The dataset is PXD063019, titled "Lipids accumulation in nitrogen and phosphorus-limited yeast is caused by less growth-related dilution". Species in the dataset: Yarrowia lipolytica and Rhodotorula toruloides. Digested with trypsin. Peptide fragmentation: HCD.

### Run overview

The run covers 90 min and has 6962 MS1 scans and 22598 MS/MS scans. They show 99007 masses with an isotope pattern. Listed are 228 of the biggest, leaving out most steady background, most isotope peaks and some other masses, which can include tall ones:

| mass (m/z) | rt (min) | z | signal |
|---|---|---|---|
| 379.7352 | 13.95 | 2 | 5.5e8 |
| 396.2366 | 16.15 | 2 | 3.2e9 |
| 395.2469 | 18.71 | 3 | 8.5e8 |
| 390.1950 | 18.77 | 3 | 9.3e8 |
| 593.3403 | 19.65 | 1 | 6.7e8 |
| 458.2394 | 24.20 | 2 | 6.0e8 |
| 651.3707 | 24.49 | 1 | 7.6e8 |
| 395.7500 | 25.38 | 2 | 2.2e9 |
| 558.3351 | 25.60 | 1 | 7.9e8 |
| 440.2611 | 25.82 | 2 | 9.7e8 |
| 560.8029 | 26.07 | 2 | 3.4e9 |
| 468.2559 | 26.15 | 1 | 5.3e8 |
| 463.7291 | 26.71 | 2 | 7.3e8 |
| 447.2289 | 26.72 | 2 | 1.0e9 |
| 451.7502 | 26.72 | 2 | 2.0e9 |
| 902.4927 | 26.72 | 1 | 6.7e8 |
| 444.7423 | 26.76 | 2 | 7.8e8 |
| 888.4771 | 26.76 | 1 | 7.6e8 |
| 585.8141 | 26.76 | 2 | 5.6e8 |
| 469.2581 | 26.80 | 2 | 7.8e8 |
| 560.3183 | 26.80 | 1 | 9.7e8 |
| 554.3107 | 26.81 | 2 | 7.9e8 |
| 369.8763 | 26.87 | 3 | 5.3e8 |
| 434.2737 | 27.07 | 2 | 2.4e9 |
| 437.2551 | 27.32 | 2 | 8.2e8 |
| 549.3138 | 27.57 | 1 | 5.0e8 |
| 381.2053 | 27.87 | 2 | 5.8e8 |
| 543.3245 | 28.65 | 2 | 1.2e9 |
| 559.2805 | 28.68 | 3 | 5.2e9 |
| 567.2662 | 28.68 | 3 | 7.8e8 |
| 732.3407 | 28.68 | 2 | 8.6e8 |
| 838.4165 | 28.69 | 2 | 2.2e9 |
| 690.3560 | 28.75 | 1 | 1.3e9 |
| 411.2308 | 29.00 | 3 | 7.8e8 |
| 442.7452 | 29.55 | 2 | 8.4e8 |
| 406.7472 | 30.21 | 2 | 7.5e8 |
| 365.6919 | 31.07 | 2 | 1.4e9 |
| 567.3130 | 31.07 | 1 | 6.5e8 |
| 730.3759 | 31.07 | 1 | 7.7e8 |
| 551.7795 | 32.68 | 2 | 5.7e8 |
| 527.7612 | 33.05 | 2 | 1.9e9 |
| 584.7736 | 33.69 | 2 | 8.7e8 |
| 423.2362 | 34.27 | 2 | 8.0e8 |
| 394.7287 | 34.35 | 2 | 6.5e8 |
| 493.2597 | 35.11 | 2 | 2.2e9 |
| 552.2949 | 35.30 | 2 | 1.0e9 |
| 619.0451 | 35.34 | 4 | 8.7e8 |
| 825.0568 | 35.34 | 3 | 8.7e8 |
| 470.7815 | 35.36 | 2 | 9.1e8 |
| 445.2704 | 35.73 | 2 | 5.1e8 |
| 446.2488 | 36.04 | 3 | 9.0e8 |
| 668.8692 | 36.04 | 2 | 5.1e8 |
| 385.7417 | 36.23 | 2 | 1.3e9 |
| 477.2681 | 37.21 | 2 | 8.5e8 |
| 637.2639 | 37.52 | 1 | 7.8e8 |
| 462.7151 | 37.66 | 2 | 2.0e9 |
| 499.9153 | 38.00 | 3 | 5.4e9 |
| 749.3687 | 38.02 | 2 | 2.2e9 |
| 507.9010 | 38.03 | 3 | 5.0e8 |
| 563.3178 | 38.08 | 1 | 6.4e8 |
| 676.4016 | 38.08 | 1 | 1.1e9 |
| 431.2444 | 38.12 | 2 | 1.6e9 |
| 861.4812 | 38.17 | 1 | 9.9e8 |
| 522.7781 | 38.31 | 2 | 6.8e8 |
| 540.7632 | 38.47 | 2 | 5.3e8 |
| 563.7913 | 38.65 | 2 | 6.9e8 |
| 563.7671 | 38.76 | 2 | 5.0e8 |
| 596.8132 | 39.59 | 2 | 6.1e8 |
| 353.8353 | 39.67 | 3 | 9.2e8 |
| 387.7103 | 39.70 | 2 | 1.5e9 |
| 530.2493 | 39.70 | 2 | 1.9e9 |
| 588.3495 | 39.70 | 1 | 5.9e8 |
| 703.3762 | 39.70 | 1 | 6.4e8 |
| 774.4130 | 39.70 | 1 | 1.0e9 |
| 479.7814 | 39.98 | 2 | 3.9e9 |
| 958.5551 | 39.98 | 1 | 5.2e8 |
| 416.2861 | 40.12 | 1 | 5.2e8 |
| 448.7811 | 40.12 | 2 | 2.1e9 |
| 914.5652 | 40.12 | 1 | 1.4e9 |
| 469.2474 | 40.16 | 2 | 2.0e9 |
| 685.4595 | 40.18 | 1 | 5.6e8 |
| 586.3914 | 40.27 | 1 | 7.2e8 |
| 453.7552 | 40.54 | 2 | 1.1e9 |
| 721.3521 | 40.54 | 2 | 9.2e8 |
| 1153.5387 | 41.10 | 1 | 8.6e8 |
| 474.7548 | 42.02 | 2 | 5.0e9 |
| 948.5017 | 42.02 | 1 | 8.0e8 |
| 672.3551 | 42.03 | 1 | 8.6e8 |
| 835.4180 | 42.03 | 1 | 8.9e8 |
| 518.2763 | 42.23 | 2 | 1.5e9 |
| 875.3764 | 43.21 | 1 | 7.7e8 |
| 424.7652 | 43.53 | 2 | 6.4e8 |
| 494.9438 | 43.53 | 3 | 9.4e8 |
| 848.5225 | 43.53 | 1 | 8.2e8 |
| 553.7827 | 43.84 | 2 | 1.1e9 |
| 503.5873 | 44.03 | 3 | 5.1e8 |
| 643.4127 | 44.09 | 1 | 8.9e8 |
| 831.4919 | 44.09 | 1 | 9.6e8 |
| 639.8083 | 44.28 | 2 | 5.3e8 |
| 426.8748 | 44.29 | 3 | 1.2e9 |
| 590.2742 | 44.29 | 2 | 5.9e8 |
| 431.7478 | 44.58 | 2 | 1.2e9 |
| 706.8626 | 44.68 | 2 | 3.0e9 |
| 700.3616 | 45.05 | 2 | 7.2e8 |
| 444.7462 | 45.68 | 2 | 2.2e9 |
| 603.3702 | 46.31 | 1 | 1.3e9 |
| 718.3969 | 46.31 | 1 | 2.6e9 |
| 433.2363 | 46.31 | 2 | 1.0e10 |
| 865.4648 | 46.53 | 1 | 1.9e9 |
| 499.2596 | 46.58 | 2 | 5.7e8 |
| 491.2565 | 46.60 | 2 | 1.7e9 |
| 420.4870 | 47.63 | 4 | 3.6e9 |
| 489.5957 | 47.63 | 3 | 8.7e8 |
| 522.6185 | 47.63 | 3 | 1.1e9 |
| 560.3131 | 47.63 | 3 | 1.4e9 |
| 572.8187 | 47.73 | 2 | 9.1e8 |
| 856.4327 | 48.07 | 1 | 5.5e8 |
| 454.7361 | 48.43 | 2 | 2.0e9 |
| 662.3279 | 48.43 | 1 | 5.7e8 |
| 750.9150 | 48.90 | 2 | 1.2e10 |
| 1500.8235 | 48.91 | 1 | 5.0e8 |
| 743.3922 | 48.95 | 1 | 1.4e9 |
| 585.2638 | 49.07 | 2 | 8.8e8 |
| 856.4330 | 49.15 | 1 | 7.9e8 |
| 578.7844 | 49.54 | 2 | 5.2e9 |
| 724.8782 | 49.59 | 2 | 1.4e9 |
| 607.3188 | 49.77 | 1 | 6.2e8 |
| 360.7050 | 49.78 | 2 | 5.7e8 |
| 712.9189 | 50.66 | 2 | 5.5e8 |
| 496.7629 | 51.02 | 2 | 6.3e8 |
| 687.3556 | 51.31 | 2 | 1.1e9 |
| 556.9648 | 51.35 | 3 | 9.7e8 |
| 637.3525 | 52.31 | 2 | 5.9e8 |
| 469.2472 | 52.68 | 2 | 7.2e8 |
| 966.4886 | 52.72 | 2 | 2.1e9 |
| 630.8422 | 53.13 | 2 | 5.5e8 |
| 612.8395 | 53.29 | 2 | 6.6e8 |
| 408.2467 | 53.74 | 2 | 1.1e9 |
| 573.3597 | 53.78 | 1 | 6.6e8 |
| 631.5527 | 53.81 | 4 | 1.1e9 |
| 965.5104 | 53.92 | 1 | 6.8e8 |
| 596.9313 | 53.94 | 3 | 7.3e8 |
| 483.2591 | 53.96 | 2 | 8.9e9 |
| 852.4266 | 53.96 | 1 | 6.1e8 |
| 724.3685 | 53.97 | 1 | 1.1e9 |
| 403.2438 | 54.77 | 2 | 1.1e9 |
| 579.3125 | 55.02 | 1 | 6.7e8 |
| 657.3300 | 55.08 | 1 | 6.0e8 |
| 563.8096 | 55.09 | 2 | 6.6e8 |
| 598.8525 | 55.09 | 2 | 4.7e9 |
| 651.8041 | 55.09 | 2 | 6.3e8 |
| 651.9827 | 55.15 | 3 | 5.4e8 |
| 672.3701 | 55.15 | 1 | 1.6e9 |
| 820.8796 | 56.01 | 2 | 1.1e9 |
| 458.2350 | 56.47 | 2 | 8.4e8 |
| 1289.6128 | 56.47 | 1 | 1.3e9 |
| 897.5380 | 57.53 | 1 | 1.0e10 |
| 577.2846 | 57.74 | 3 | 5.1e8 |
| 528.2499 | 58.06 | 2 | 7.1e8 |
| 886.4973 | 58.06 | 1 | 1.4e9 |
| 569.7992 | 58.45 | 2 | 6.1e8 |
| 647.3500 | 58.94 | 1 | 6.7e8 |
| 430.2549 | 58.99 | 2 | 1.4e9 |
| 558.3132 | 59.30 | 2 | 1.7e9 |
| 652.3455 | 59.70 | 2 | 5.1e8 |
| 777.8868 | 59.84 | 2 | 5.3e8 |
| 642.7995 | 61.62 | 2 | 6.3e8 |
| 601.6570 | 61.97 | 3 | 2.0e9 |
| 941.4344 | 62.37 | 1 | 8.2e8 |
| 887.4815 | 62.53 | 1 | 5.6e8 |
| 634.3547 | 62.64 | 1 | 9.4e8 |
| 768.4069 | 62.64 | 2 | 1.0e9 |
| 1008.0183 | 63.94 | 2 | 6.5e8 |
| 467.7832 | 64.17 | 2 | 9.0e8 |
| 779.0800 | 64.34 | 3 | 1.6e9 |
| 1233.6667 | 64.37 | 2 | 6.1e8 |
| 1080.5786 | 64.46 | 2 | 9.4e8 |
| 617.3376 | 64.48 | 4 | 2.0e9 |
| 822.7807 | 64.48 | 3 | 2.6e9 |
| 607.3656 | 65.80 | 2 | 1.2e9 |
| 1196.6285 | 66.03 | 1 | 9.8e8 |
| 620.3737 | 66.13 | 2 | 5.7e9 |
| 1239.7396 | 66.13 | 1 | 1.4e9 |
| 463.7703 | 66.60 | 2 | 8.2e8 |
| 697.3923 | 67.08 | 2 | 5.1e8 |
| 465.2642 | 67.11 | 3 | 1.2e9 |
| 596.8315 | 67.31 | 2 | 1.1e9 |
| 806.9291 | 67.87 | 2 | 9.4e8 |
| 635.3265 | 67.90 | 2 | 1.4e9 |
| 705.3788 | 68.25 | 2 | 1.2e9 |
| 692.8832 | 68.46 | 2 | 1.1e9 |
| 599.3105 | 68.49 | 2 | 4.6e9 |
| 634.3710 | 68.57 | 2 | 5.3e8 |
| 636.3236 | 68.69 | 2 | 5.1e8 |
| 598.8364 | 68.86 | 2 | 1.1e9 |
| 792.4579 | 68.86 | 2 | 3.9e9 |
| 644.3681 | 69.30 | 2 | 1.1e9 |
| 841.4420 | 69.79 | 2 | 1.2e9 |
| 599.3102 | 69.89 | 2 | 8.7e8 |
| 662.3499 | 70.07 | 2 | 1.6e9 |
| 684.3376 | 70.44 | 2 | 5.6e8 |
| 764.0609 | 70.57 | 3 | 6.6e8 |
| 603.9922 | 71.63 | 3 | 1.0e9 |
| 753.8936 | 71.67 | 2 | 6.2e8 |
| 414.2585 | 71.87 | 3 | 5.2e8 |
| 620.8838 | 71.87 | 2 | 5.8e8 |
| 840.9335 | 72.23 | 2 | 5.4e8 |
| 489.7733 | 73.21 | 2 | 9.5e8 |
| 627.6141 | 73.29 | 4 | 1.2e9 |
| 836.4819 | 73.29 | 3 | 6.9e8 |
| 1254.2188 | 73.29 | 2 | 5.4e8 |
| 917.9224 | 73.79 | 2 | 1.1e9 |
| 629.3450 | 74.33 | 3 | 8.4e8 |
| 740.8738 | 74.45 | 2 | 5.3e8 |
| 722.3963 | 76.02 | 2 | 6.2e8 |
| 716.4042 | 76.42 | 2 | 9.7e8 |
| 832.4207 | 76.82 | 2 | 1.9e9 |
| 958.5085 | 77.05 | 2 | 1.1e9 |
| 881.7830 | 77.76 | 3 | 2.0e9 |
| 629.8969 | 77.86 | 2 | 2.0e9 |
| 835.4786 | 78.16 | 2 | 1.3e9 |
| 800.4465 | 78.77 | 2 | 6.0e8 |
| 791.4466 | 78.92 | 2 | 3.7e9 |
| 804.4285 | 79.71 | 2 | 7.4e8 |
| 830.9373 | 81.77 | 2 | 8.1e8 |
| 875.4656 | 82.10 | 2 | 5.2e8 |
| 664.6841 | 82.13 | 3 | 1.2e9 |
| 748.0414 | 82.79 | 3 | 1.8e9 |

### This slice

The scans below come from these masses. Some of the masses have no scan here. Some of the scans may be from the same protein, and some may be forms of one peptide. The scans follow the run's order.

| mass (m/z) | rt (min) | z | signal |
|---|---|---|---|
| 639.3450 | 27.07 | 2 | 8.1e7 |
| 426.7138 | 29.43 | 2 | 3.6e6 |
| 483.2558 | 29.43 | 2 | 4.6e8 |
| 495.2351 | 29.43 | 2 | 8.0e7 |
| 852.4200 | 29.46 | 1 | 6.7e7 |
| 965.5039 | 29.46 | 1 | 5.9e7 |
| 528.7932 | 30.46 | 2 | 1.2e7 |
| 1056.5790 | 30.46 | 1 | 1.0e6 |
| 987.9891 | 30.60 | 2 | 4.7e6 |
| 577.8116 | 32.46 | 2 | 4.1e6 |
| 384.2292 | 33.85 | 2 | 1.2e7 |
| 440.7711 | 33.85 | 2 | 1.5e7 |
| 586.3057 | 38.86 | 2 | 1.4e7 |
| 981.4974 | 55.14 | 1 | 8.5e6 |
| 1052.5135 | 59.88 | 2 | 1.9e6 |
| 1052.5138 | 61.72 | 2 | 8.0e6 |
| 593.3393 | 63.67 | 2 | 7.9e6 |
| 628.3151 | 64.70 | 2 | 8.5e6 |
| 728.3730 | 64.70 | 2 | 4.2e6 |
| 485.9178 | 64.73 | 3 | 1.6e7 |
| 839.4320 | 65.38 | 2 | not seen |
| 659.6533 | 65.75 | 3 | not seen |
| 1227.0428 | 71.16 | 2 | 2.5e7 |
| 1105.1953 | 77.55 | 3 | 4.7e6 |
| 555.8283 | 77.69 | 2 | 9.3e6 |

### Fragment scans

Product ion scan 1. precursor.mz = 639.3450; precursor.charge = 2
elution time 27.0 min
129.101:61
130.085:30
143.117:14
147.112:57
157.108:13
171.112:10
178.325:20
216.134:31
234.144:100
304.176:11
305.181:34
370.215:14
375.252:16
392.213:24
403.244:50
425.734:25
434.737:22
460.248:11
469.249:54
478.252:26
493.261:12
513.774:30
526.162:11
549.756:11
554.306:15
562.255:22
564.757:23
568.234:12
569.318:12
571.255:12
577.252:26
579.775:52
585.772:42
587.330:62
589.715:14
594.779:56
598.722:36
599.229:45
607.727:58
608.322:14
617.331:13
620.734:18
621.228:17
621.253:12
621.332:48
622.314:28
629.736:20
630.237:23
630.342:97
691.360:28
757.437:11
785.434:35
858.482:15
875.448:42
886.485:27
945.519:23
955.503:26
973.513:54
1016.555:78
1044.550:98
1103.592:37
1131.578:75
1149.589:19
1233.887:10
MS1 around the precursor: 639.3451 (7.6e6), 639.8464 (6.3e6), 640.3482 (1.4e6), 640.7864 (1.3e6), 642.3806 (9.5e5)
Suggested sequence: RFVPSPTTSASK
Probability: 0.99
Protein: TLC domain-domain containing protein (AAT19DRAFT_11546, A0A2S9ZVY8)
Annotated peaks: 147.11 y1, 234.14 y2, 305.18 y3, 392.21 y4, 493.26 y5, 691.36 y7, 875.45 y9, 304.18 b2, 403.24 b3, 587.33 b5, 785.43 b7, 886.49 b8, 973.51 b9, 1044.55 b10, 1131.58 b11, 129.10 y1-H2O, 130.09 y1-NH3, 216.13 y2-H2O, 569.32 b5-H2O, 434.74 b8-H2O²⁺, 955.50 b9-H2O, 478.25 b9-H2O²⁺, 513.77 b10-H2O²⁺, 375.25 a3, 757.44 a7, 858.48 a8, 945.52 a9, 1016.56 a10, 630.34 precursor-H2O²⁺

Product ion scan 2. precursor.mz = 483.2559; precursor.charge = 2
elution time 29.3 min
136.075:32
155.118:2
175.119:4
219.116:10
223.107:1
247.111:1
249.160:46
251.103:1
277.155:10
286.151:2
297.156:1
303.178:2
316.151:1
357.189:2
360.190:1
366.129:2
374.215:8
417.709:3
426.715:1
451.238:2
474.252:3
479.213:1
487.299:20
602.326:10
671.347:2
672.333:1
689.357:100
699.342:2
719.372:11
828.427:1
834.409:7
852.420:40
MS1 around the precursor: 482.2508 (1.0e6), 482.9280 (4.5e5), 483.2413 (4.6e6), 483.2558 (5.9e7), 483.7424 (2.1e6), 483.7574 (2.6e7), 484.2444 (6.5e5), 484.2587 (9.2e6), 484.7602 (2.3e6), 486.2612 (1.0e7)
Suggested sequence: IYSDIAQR
Probability: 0.99
Protein: Transketolase (AAT19DRAFT_15631, A0A2T0A7S1)
Annotated peaks: 175.12 y1, 303.18 y2, 374.22 y3, 487.30 y4, 602.33 y5, 689.36 y6, 852.42 y7, 426.72 y7²⁺, 277.16 b2, 479.21 b4, 286.15 y2-NH3, 357.19 y3-NH3, 671.35 y6-H2O, 672.33 y6-NH3, 834.41 y7-H2O, 417.71 y7-H2O²⁺, 249.16 a2, 474.25 precursor-H2O²⁺, 223.11 internal-YS-CO, 251.10 internal-YS, 316.15 internal-SDI, 366.13 internal-YSD, 136.08 Y immonium

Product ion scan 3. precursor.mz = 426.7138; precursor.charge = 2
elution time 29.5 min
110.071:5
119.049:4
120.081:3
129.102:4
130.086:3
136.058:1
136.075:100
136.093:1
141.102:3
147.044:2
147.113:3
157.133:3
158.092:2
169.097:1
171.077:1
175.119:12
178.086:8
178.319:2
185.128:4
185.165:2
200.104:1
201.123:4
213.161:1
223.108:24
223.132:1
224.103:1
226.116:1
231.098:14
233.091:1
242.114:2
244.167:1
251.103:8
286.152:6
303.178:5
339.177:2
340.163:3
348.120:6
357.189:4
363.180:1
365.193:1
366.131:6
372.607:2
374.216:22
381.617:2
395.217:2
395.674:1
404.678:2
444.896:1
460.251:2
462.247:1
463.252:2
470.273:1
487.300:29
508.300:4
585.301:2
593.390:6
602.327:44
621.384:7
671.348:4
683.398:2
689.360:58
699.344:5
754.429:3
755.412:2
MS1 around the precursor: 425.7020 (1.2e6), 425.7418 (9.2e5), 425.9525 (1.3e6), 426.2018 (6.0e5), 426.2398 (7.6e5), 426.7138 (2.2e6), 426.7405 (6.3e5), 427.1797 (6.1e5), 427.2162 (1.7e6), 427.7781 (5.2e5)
Compared with scan 2, the neutral mass is about 113.08 Da lighter. The two peak together, so the shorter may have broken off the longer in the ion source. The peaks in common include scan 2's y1, y2, y3, y4, y5 and y6. Shifted by that mass: that scan's b4 to 366.13 (b3 here).
Suggested sequence: YSDIAQR
Probability: 0.99
Protein: Transketolase (AAT19DRAFT_15631, A0A2T0A7S1)
Annotated peaks: 175.12 y1, 303.18 y2, 374.22 y3, 487.30 y4, 602.33 y5, 689.36 y6, 251.10 b2, 366.13 b3, 158.09 y1-NH3, 286.15 y2-NH3, 357.19 y3-NH3, 470.27 y4-NH3, 585.30 y5-NH3, 671.35 y6-H2O, 233.09 b2-H2O, 348.12 b3-H2O, 223.11 a2, 157.13 internal-IA-CO, 185.13 internal-IA, 200.10 internal-AQ, 136.08 Y immonium

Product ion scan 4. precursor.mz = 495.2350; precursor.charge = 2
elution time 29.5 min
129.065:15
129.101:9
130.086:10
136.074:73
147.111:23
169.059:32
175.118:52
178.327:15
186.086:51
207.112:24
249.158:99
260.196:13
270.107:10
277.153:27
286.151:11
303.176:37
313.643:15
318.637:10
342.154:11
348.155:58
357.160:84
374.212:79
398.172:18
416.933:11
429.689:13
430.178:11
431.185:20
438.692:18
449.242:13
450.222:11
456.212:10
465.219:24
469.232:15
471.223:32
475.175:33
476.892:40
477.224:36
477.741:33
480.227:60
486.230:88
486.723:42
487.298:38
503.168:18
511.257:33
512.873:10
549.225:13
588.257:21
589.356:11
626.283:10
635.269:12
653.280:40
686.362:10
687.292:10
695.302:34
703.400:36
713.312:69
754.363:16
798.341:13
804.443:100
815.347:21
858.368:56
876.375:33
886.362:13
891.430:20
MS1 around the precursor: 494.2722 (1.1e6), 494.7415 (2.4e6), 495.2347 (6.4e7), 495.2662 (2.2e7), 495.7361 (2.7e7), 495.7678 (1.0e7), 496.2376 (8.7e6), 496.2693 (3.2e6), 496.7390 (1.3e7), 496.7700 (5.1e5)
Against scan 2, the neutral mass is about 23.96 Da heavier. The peaks in common include that scan's b2, y1, y2, y3 and y4. Shifted by that mass, divided by the ion's charge: scan 2's b4 to 503.17, y5 to 626.28, y6 to 713.31, y7 to 876.38, y7²⁺ to 438.69.
Suggested sequence: IYSDIAQR with an aluminium ion in place of three protons (+23.958 Da); the site is not settled
Probability: 0.90
Protein: Transketolase (AAT19DRAFT_15631, A0A2T0A7S1)
Annotated peaks: 175.12 y1, 303.18 y2, 374.21 y3, 487.30 y4, 626.28 y5, 313.64 y5²⁺, 713.31 y6, 357.16 y6²⁺, 876.38 y7, 438.69 y7²⁺, 277.15 b2, 503.17 b4, 687.29 b6, 815.35 b7, 286.15 y2-NH3, 695.30 y6-H2O, 348.16 y6-H2O²⁺, 858.37 y7-H2O, 429.69 y7-H2O²⁺, 430.18 y7-NH3²⁺, 249.16 a2, 475.18 a4, 486.23 precursor-H2O²⁺, 486.72 precursor-NH3²⁺, 136.07 Y immonium

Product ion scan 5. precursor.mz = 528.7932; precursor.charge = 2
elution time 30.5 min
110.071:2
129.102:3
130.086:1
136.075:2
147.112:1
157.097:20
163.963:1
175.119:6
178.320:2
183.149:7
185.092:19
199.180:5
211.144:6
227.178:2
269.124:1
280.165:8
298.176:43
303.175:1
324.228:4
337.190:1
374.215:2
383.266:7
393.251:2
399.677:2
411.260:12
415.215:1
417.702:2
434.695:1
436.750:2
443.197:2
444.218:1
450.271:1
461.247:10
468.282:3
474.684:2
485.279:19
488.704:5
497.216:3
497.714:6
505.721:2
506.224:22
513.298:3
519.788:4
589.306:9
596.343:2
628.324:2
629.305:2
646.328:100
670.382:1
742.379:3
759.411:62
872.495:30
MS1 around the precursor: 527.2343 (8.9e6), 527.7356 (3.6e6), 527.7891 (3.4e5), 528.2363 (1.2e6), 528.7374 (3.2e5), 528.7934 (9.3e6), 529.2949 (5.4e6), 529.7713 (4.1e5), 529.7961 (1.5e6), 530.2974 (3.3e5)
Suggested sequence: SPLLGQSAQR
Probability: 0.99
Protein: BY PROTMAP: gi|472588188|gb|EMS25660.1| nucleoporin [Rhodosporidium toruloides NP11] gi|647395974|emb|CDR37945.1| RHTO0S03e01200g1_1 [Rhodosporidium toruloides] (FGENESH: predicted gene_8.77, A0A0K3CMG7)
Annotated peaks: 175.12 y1, 303.18 y2, 374.22 y3, 461.25 y4, 589.31 y5, 646.33 y6, 759.41 y7, 872.50 y8, 436.75 y8²⁺, 485.28 y9²⁺, 185.09 b2, 298.18 b3, 411.26 b4, 468.28 b5, 596.34 b6, 444.22 y4-NH3, 629.31 y6-NH3, 742.38 y7-NH3, 280.17 b3-H2O, 393.25 b4-H2O, 450.27 b5-H2O, 157.10 a2, 383.27 a4, 519.79 precursor-H2O²⁺, 183.15 internal-PL-CO, 199.18 internal-LL-CO, 211.14 internal-PL, 227.18 internal-LL, 324.23 internal-PLL

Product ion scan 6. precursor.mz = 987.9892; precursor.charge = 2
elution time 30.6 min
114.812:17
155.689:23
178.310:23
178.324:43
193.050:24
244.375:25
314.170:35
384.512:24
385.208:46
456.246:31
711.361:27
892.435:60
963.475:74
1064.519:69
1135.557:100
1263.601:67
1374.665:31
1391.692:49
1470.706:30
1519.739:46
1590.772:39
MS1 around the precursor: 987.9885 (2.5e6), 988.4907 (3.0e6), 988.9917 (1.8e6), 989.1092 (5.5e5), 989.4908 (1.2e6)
Suggested sequence: AELAAQQQATAGDGTTSGAVK
Probability: 0.90
Protein: WD40-repeat-containing domain protein (AAT19DRAFT_14438, A0A2T0ABP8)
Annotated peaks: 892.44 y10, 963.48 y11, 1064.52 y12, 1135.56 y13, 1263.60 y14, 1391.69 y15, 1519.74 y16, 1590.77 y17, 314.17 b3, 385.21 b4, 456.25 b5, 1374.67 y15-NH3

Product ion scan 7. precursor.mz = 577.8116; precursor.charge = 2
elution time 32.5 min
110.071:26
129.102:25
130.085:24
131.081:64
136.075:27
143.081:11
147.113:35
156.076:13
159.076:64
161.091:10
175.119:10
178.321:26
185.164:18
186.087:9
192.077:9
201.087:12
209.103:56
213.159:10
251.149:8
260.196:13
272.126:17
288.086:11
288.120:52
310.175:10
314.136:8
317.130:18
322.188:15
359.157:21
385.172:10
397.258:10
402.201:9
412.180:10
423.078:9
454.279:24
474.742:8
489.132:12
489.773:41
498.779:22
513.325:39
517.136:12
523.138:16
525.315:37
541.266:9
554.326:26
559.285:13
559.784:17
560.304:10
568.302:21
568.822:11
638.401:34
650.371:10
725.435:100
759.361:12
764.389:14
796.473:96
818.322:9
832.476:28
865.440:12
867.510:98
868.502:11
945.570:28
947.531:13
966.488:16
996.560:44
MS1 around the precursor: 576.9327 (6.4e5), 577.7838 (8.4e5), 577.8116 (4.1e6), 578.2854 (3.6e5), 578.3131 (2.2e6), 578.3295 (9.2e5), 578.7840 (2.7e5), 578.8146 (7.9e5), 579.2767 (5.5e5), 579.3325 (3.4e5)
Suggested sequence: SAEAASLAGHLK
Probability: 0.99
Protein: Transketolase (AAT19DRAFT_15631, A0A2T0A7S1)
Annotated peaks: 147.11 y1, 260.20 y2, 397.26 y3, 454.28 y4, 525.32 y5, 638.40 y6, 725.44 y7, 796.47 y8, 867.51 y9, 996.56 y10, 498.78 y10²⁺, 159.08 b2, 288.12 b3, 359.16 b4, 129.10 y1-H2O, 130.09 y1-NH3, 489.77 y10-H2O²⁺, 412.18 b5-H2O, 131.08 a2, 143.08 internal-AA, 201.09 internal-AE, 251.15 internal-HL, 272.13 internal-AEA, 110.07 H immonium

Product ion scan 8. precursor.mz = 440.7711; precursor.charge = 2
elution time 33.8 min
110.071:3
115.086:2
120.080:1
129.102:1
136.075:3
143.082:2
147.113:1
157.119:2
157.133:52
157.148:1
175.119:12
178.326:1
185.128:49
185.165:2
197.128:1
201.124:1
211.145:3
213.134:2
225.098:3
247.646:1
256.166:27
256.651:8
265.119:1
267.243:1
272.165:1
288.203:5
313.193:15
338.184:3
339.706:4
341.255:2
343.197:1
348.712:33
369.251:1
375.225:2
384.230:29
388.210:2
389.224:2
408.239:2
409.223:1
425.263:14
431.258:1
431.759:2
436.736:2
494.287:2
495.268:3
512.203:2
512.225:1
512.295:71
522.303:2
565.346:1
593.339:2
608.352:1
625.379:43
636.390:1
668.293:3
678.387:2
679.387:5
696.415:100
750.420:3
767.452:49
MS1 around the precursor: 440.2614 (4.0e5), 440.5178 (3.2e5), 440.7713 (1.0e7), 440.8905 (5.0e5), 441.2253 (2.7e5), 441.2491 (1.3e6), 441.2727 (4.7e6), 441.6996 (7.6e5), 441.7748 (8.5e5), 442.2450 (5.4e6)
Suggested sequence: LAALSHLR
Probability: 0.99
Protein: Transketolase (AAT19DRAFT_15631, A0A2T0A7S1)
Annotated peaks: 175.12 y1, 288.20 y2, 425.26 y3, 512.30 y4, 256.65 y4²⁺, 625.38 y5, 313.19 y5²⁺, 696.42 y6, 348.71 y6²⁺, 767.45 y7, 384.23 y7²⁺, 185.13 b2, 256.17 b3, 369.25 b4, 593.34 b6, 408.24 y3-NH3, 494.29 y4-H2O, 495.27 y4-NH3, 247.65 y4-H2O²⁺, 608.35 y5-NH3, 679.39 y6-NH3, 339.71 y6-H2O²⁺, 750.42 y7-NH3, 375.23 y7-H2O²⁺, 157.13 a2, 341.26 a4, 565.35 a6, 115.09 internal-AA-CO, 143.08 internal-AA, 201.12 internal-LS, 225.10 internal-SH, 338.18 internal-LSH, 343.20 internal-AALS, 110.07 H immonium

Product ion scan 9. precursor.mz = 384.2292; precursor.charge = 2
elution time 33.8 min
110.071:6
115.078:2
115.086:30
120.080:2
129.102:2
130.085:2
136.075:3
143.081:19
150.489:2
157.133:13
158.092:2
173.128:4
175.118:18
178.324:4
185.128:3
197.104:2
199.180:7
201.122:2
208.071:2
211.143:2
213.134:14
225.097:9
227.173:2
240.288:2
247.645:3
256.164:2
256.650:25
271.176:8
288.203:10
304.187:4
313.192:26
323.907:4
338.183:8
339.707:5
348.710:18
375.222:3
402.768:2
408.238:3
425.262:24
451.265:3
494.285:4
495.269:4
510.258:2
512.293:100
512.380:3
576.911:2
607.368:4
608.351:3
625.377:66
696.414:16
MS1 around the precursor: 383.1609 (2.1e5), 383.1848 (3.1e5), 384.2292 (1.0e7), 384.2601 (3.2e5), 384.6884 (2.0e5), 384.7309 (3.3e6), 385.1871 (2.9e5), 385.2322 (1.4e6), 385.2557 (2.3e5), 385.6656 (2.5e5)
Against scan 8, this peptide measures about 113.08 Da lighter. The two peak together, so the shorter may have broken off the longer in the ion source. Shared peaks include that scan's y2, y3, y4, y4²⁺, y5, y5²⁺, y6 and y6²⁺. Moved by the same mass: that scan's b3 to 143.08 (b2 here), b4 to 256.16 (b3 here).
Suggested sequence: AALSHLR
Probability: 0.98
Protein: Transketolase (AAT19DRAFT_15631, A0A2T0A7S1)
Annotated peaks: 175.12 y1, 288.20 y2, 425.26 y3, 512.29 y4, 256.65 y4²⁺, 625.38 y5, 313.19 y5²⁺, 696.41 y6, 348.71 y6²⁺, 143.08 b2, 256.16 b3, 158.09 y1-NH3, 271.18 y2-NH3, 408.24 y3-NH3, 494.29 y4-H2O, 495.27 y4-NH3, 247.65 y4-H2O²⁺, 607.37 y5-H2O, 608.35 y5-NH3, 304.19 y5-H2O²⁺, 339.71 y6-H2O²⁺, 115.09 a2, 375.22 precursor-H2O²⁺, 157.13 internal-AL-CO, 173.13 internal-LS-CO, 185.13 internal-AL, 197.10 internal-SH-CO, 201.12 internal-LS, 225.10 internal-SH, 338.18 internal-LSH, 451.27 internal-LSHL, 110.07 H immonium

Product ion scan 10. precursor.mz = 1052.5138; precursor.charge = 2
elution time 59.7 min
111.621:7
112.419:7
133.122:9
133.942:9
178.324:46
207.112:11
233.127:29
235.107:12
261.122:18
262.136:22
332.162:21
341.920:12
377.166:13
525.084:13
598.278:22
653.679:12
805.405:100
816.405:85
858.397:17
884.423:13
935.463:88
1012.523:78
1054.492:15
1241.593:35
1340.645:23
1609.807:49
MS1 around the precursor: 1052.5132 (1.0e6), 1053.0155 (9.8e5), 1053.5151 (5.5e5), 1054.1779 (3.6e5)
Suggested sequence: AYPYPTAVNDPVPASAIDDK
Probability: 0.90
Protein: BY PROTMAP: gi|472588188|gb|EMS25660.1| nucleoporin [Rhodosporidium toruloides NP11] gi|647395974|emb|CDR37945.1| RHTO0S03e01200g1_1 [Rhodosporidium toruloides] (FGENESH: predicted gene_8.77, A0A0K3CMG7)
Annotated peaks: 262.14 y2, 377.17 y3, 816.41 y8, 1012.52 y10, 1241.59 y12, 1340.65 y13, 1609.81 y16, 805.41 y16²⁺, 935.46 y18²⁺, 235.11 b2, 332.16 b3, 207.11 a2, 233.13 internal-YP-CO, 261.12 internal-YP, 598.28 internal-PTAVND

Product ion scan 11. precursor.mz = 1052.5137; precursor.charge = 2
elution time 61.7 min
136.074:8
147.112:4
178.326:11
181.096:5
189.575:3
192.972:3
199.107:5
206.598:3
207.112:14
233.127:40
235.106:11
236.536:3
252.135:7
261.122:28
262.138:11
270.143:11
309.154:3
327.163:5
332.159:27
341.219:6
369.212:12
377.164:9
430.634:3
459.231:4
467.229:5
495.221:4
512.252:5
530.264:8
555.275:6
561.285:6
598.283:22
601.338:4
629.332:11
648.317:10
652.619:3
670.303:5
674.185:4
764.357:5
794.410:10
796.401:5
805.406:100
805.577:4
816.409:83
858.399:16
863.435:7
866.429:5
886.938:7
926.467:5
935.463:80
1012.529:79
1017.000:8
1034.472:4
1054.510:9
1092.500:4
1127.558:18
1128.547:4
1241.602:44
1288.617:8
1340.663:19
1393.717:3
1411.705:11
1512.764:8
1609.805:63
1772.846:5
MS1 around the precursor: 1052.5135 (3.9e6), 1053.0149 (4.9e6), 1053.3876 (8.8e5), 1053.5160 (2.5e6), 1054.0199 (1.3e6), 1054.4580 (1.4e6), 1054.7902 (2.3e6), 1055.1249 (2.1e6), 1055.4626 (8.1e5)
The same precursor as scan 10, but 2 min later. The peaks in common include scan 10's y3, y8, y10, y12, y13, y16, y16²⁺ and y18²⁺.
Suggested sequence: AYPYPTAVNDPVPASAIDDK
Probability: 0.99
Protein: BY PROTMAP: gi|472588188|gb|EMS25660.1| nucleoporin [Rhodosporidium toruloides NP11] gi|647395974|emb|CDR37945.1| RHTO0S03e01200g1_1 [Rhodosporidium toruloides] (FGENESH: predicted gene_8.77, A0A0K3CMG7)
Annotated peaks: 147.11 y1, 262.14 y2, 377.16 y3, 561.29 y5, 648.32 y6, 816.41 y8, 1012.53 y10, 1127.56 y11, 1241.60 y12, 1340.66 y13, 1411.71 y14, 1512.76 y15, 1609.81 y16, 805.41 y16²⁺, 1772.85 y17, 886.94 y17²⁺, 935.46 y18²⁺, 1017.00 y19²⁺, 235.11 b2, 332.16 b3, 495.22 b4, 764.36 b7, 863.44 b8, 1092.50 b10, 1288.62 b12, 555.28 y11-H2O²⁺, 796.40 y16-H2O²⁺, 926.47 y18-H2O²⁺, 207.11 a2, 467.23 a4, 181.10 internal-PT-H2O, 199.11 internal-PT, 233.13 internal-YP-CO, 252.14 internal-PTA-H2O, 261.12 internal-YP, 270.14 internal-PTA, 327.16 internal-PASA, 369.21 internal-PTAV, 530.26 internal-PYPTA, 598.28 internal-PTAVND, 629.33 internal-PYPTAV, 136.07 Y immonium

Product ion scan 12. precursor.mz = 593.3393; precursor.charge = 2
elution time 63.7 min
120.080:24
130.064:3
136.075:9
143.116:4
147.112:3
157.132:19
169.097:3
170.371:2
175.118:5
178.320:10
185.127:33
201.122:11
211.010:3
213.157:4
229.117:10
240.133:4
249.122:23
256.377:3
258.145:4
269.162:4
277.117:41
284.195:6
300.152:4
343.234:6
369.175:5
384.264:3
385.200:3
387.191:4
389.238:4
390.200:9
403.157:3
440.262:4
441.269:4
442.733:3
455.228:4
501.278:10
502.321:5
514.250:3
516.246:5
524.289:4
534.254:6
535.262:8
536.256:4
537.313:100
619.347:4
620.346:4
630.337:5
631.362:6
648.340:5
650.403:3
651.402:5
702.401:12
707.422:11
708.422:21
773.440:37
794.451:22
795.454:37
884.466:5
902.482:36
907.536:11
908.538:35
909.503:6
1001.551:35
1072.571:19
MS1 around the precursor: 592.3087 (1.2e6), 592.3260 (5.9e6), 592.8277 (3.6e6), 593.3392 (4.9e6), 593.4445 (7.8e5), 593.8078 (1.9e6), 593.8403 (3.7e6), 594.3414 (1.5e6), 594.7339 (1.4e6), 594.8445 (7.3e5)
Suggested sequence: IAVEAAELLEK
Probability: 0.99
Protein: Transketolase (AAT19DRAFT_15631, A0A2T0A7S1)
Annotated peaks: 147.11 y1, 389.24 y3, 502.32 y4, 631.36 y5, 702.40 y6, 773.44 y7, 902.48 y8, 1001.55 y9, 501.28 y9²⁺, 1072.57 y10, 185.13 b2, 284.20 b3, 258.15 y2-H2O, 884.47 y8-H2O, 442.73 y8-H2O²⁺, 157.13 a2, 201.12 internal-VE-CO, 229.12 internal-VE, 300.15 internal-AVE

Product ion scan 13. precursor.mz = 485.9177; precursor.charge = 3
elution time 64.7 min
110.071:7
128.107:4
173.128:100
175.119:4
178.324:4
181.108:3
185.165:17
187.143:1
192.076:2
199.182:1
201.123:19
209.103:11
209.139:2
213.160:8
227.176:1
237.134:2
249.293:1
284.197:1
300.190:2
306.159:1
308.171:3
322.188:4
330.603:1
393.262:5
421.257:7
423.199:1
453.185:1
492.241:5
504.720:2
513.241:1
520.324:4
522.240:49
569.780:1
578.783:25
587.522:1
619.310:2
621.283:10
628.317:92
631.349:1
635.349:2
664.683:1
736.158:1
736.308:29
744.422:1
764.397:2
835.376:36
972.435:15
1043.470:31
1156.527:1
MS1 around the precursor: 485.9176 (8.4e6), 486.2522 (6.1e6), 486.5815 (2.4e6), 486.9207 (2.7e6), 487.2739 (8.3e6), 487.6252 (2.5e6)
Suggested sequence: SIVIAHVDEWMR
Probability: 0.99
Protein: Ribosomal RNA-processing protein 7 C-terminal domain-containing protein (FGENESH: predicted gene_17.140, A0A0K3CVS7)
Annotated peaks: 175.12 y1, 306.16 y2, 492.24 y3, 621.28 y4, 736.31 y5, 835.38 y6, 972.44 y7, 1043.47 y8, 522.24 y8²⁺, 578.78 y9²⁺, 628.32 y10²⁺, 201.12 b2, 300.19 b3, 569.78 y9-H2O²⁺, 619.31 y10-H2O²⁺, 173.13 a2, 181.11 internal-AH-CO, 185.17 internal-IV-CO, 209.10 internal-AH, 209.14 internal-HV-CO, 213.16 internal-IV, 237.13 internal-HV, 284.20 internal-VIA, 308.17 internal-AHV, 322.19 internal-IAH, 421.26 internal-VIAH, 423.20 internal-AHVD, 110.07 H immonium

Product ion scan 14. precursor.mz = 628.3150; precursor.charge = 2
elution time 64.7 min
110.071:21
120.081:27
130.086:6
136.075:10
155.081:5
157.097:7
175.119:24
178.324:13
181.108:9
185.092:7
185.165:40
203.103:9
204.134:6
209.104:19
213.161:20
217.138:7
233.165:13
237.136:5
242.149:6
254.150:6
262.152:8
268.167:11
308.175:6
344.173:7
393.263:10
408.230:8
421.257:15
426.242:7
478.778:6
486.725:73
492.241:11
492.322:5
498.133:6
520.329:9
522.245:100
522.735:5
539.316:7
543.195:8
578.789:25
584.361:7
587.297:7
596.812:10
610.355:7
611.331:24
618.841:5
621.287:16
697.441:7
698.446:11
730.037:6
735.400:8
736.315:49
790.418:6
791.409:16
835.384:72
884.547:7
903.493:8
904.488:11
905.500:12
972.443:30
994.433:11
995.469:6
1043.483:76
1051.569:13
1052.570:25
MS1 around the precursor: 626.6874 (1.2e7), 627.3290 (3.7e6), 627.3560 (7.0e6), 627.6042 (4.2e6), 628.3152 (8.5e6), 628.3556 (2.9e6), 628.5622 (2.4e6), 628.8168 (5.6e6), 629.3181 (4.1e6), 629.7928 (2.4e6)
Compared with scan 13, this peptide measures about 200.12 Da lighter. Shared peaks include scan 13's y3, y4, y5, y6, y7, y8, y8²⁺ and y9²⁺.
Suggested sequence: VIAHVDEWMR
Probability: 0.99
Protein: Ribosomal RNA-processing protein 7 C-terminal domain-containing protein (FGENESH: predicted gene_17.140, A0A0K3CVS7)
Annotated peaks: 175.12 y1, 492.24 y3, 621.29 y4, 736.32 y5, 835.38 y6, 972.44 y7, 486.73 y7²⁺, 1043.48 y8, 522.25 y8²⁺, 578.79 y9²⁺, 213.16 b2, 421.26 b4, 520.33 b5, 185.17 a2, 393.26 a4, 181.11 internal-AH-CO, 209.10 internal-AH, 237.14 internal-HV, 308.18 internal-AHV, 110.07 H immonium

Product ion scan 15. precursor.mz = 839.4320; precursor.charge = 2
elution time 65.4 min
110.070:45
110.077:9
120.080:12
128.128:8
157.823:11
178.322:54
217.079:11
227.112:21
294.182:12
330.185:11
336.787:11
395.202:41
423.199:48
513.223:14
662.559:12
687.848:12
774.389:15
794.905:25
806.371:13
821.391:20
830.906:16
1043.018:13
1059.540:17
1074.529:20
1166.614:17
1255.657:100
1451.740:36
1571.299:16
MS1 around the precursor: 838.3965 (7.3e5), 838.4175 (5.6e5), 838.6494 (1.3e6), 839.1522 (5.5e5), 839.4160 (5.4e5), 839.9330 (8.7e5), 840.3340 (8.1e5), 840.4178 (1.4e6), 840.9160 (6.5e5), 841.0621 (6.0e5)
Suggested sequence: DLGHPVYSPLSTAIHA
Probability: 0.90
Protein: Transketolase (AAT19DRAFT_15631, A0A2T0A7S1)
Annotated peaks: 227.11 y2, 1059.54 y10, 1255.66 y12, 423.20 b4, 1451.74 b14, 794.91 b15²⁺, 395.20 a4, 830.91 precursor-NH3²⁺, 110.07 H immonium

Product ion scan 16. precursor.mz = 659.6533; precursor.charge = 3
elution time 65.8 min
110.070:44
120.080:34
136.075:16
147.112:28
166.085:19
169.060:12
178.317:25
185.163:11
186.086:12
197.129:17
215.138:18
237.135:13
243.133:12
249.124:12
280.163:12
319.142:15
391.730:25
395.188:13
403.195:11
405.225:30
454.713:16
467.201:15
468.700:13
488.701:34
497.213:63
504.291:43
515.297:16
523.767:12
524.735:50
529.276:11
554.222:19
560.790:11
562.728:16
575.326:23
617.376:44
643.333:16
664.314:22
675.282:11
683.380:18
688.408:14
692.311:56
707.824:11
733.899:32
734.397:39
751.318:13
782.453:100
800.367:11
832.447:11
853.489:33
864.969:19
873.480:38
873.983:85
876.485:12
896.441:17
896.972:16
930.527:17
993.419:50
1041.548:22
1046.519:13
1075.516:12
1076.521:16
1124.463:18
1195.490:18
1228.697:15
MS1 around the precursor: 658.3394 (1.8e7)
Suggested sequence: ANSGHPGAPM(ox)GMAPVAHVLF
Probability: 0.95
Protein: Transketolase (AAT19DRAFT_15631, A0A2T0A7S1)
Annotated peaks: 166.09 y1, 515.30 y4, 782.45 y7, 391.73 y7²⁺, 853.49 y8, 1041.55 y10, 643.33 y12²⁺, 896.44 y18²⁺, 186.09 b2, 467.20 b5, 692.31 b8, 395.19 b9²⁺, 468.70 b10²⁺, 993.42 b11, 497.21 b11²⁺, 1124.46 b12, 562.73 b12²⁺, 1195.49 b13, 800.37 b17²⁺, 169.06 b2-NH3, 675.28 b8-NH3, 488.70 b11-NH3²⁺, 554.22 b12-NH3²⁺, 664.31 a8, 197.13 internal-PV, 237.14 internal-HV, 405.23 internal-PVAH, 504.29 internal-PVAHV, 617.38 internal-PVAHVL, 110.07 H immonium, 120.08 F immonium

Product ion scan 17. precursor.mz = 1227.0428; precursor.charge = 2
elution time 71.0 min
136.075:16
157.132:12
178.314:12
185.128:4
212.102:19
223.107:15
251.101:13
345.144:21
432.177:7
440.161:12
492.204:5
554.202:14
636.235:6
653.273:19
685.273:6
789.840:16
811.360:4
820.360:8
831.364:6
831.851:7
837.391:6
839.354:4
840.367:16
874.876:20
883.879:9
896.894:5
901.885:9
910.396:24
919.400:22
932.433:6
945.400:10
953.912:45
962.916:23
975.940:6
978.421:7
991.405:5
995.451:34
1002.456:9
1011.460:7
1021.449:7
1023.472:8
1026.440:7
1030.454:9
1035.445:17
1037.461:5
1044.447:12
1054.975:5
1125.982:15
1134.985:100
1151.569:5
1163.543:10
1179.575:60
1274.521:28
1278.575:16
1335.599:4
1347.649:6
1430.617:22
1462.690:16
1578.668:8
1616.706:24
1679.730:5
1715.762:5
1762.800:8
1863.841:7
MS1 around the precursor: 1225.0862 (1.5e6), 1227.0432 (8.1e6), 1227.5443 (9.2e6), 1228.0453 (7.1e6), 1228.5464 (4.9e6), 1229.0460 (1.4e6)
Suggested sequence: ALPNC(nem)NVWRPADGNETSASYY
Probability: 0.99
Protein: Transketolase (AAT19DRAFT_15631, A0A2T0A7S1)
Annotated peaks: 345.14 y2, 432.18 y3, 991.41 y9, 1274.52 y12, 1430.62 y13, 1616.71 y14, 1715.76 y15, 1134.99 y19²⁺, 185.13 b2, 837.39 b7, 1023.47 b8, 1179.58 b9, 1347.65 b11, 1462.69 b12, 1762.80 b15, 1863.84 b16, 932.43 b16²⁺, 975.94 b17²⁺, 1011.46 b18²⁺, 1054.98 b19²⁺, 1125.98 y19-H2O²⁺, 820.36 b7-NH3, 1002.46 b18-H2O²⁺, 157.13 a2, 212.10 internal-PN, 223.11 internal-SY-CO, 251.10 internal-SY, 440.16 internal-PNC(nem), 554.20 internal-PNC(nem)N, 653.27 internal-PNC(nem)NV, 839.35 internal-PNC(nem)NVW, 136.08 Y immonium

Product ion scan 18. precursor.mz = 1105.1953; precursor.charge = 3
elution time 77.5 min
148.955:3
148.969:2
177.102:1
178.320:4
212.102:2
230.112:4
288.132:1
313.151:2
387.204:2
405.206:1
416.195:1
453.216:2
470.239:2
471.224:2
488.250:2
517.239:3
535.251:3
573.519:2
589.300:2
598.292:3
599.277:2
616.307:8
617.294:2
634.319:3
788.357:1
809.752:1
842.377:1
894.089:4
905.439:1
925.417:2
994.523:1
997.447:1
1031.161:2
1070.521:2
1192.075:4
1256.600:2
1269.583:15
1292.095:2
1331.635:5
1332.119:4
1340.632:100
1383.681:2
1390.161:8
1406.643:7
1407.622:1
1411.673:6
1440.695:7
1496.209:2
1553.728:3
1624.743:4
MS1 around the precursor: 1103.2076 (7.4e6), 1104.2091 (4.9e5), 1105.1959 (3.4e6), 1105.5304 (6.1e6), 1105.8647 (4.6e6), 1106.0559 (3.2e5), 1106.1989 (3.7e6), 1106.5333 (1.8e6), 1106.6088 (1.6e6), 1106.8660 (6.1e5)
Suggested sequence: GFTQTVPAENESLTTIAFHPTENYFATGNR
Probability: 0.90
Protein: WD40-repeat-containing domain protein (AAT19DRAFT_14438, A0A2T0ABP8)
Annotated peaks: 1269.58 y11, 1406.64 y12, 1553.73 y13, 1624.74 y14, 1070.52 y19²⁺, 1192.08 y21²⁺, 1256.60 y22²⁺, 1292.10 y23²⁺, 1340.63 y24²⁺, 1390.16 y25²⁺, 1440.70 y26²⁺, 535.25 b5, 634.32 b6, 925.42 y8-NH3, 1331.64 y24-H2O²⁺, 1332.12 y24-NH3²⁺, 1496.21 y27-NH3²⁺, 288.13 b3-H2O, 416.20 b4-H2O, 517.24 b5-H2O, 616.31 b6-H2O, 617.29 b6-NH3, 177.10 a2, 212.10 internal-TQ-H2O, 230.11 internal-TQ

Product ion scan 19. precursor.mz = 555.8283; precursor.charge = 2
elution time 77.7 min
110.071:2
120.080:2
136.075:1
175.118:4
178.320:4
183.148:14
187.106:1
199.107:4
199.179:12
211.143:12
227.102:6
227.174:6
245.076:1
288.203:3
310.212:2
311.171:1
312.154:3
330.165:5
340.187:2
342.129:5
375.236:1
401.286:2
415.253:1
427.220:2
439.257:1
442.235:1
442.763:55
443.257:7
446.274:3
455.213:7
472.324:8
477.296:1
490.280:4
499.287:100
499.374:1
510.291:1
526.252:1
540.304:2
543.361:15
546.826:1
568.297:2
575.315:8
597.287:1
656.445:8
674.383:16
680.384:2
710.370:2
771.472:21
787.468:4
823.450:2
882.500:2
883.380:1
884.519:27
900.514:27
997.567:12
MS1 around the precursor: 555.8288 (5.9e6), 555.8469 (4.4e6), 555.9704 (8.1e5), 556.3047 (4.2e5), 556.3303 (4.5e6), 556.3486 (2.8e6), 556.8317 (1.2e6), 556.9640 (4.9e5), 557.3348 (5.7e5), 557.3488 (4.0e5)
Suggested sequence: LPEDLAAILR
Probability: 0.99
Protein: BY PROTMAP: gi|342319870|gb|EGU11815.1| Proteophosphoglycan ppg4 [Rhodotorula glutinis ATCC 204091] (FGENESH: predicted gene_3.269, A0A0K3CBE7)
Annotated peaks: 175.12 y1, 288.20 y2, 401.29 y3, 472.32 y4, 543.36 y5, 656.45 y6, 771.47 y7, 900.51 y8, 997.57 y9, 499.29 y9²⁺, 211.14 b2, 340.19 b3, 455.21 b4, 568.30 b5, 710.37 b7, 823.45 b8, 882.50 y8-H2O, 490.28 y9-H2O²⁺, 183.15 a2, 427.22 a4, 540.30 a5, 546.83 precursor-H2O²⁺, 199.11 internal-PE-CO, 227.10 internal-PE, 245.08 internal-ED, 342.13 internal-PED, 526.25 internal-PEDLA, 597.29 internal-PEDLAA
Looks chimeric with: ILPLVEAISR, charge 2, m/z 555.85; its peaks: 227.17 b2, 375.24 y3, 446.27 y4, 575.32 y5, 674.38 y6, 787.47 y7, 884.52 y8

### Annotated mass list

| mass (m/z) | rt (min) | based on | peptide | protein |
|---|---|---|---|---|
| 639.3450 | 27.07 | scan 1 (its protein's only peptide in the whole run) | RFVPSPTTSASK | TLC domain-domain containing protein (A0A2S9ZVY8) (rests on one peptide) |
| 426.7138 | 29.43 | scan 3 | YSDIAQR | Transketolase (A0A2T0A7S1) |
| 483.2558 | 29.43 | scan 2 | IYSDIAQR | Transketolase (A0A2T0A7S1) |
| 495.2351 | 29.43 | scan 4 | IYSDIAQR and an aluminium ion in place of three protons (+23.958 Da), position not fixed by the fragments | Transketolase (A0A2T0A7S1) |
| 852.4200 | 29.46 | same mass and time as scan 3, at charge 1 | YSDIAQR | Transketolase (A0A2T0A7S1) |
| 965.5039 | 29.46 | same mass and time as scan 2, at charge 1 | IYSDIAQR | Transketolase (A0A2T0A7S1) |
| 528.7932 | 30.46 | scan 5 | SPLLGQSAQR | BY PROTMAP: gi|472588188|gb|EMS25660.1| nucleoporin [Rhodosporidium toruloides NP11] gi|647395974|emb|CDR37945.1| RHTO0S03e01200g1_1 [Rhodosporidium toruloides] (A0A0K3CMG7) |
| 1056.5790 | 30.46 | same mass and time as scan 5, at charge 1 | SPLLGQSAQR | BY PROTMAP: gi|472588188|gb|EMS25660.1| nucleoporin [Rhodosporidium toruloides NP11] gi|647395974|emb|CDR37945.1| RHTO0S03e01200g1_1 [Rhodosporidium toruloides] (A0A0K3CMG7) |
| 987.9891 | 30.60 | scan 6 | AELAAQQQATAGDGTTSGAVK | WD40-repeat-containing domain protein (A0A2T0ABP8) |
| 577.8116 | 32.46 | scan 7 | SAEAASLAGHLK | Transketolase (A0A2T0A7S1) |
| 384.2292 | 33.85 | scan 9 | AALSHLR | Transketolase (A0A2T0A7S1) |
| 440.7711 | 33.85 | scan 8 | LAALSHLR | Transketolase (A0A2T0A7S1) |
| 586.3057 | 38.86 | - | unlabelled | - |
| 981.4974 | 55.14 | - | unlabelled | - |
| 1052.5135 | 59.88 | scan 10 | AYPYPTAVNDPVPASAIDDK | BY PROTMAP: gi|472588188|gb|EMS25660.1| nucleoporin [Rhodosporidium toruloides NP11] gi|647395974|emb|CDR37945.1| RHTO0S03e01200g1_1 [Rhodosporidium toruloides] (A0A0K3CMG7) |
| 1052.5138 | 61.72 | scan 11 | AYPYPTAVNDPVPASAIDDK | BY PROTMAP: gi|472588188|gb|EMS25660.1| nucleoporin [Rhodosporidium toruloides NP11] gi|647395974|emb|CDR37945.1| RHTO0S03e01200g1_1 [Rhodosporidium toruloides] (A0A0K3CMG7) |
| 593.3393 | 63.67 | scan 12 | IAVEAAELLEK | Transketolase (A0A2T0A7S1) |
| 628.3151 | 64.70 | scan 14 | VIAHVDEWMR | Ribosomal RNA-processing protein 7 C-terminal domain-containing protein (A0A0K3CVS7) |
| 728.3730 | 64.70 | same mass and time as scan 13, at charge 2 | SIVIAHVDEWMR | Ribosomal RNA-processing protein 7 C-terminal domain-containing protein (A0A0K3CVS7) |
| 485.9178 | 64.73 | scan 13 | SIVIAHVDEWMR | Ribosomal RNA-processing protein 7 C-terminal domain-containing protein (A0A0K3CVS7) |
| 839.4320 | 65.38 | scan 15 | DLGHPVYSPLSTAIHA | Transketolase (A0A2T0A7S1) |
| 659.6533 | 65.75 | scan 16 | ANSGHPGAPM(ox)GMAPVAHVLF | Transketolase (A0A2T0A7S1) |
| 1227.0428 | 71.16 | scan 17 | ALPNC(nem)NVWRPADGNETSASYY | Transketolase (A0A2T0A7S1) |
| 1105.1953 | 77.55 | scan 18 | GFTQTVPAENESLTTIAFHPTENYFATGNR | WD40-repeat-containing domain protein (A0A2T0ABP8) |
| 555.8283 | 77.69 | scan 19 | LPEDLAAILR | BY PROTMAP: gi|342319870|gb|EGU11815.1| Proteophosphoglycan ppg4 [Rhodotorula glutinis ATCC 204091] (A0A0K3CBE7) |

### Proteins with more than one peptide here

- Scans 2, 3, 4, 7, 8, 9, 12, 15, 16 and 17: 9 peptides of Transketolase (AAT19DRAFT_15631, A0A2T0A7S1). These scans cover residues 27-46, 168-179, 299-306, 458-465, 495-515, 571-581 and 672-687 of its 687 residues.
- Scans 5, 10 and 11: 2 peptides of BY PROTMAP: gi|472588188|gb|EMS25660.1| nucleoporin [Rhodosporidium toruloides NP11] gi|647395974|emb|CDR37945.1| RHTO0S03e01200g1_1 [Rhodosporidium toruloides] (FGENESH: predicted gene_8.77, A0A0K3CMG7). These scans cover residues 391-400 and 1125-1144 of its 2003 residues.
- Scans 6 and 18: 2 peptides of WD40-repeat-containing domain protein (AAT19DRAFT_14438, A0A2T0ABP8). These scans cover residues 30-50 and 293-322 of its 949 residues.
- Scans 13 and 14: 2 peptides of Ribosomal RNA-processing protein 7 C-terminal domain-containing protein (FGENESH: predicted gene_17.140, A0A0K3CVS7). These scans cover residues 185-196 of its 386 residues.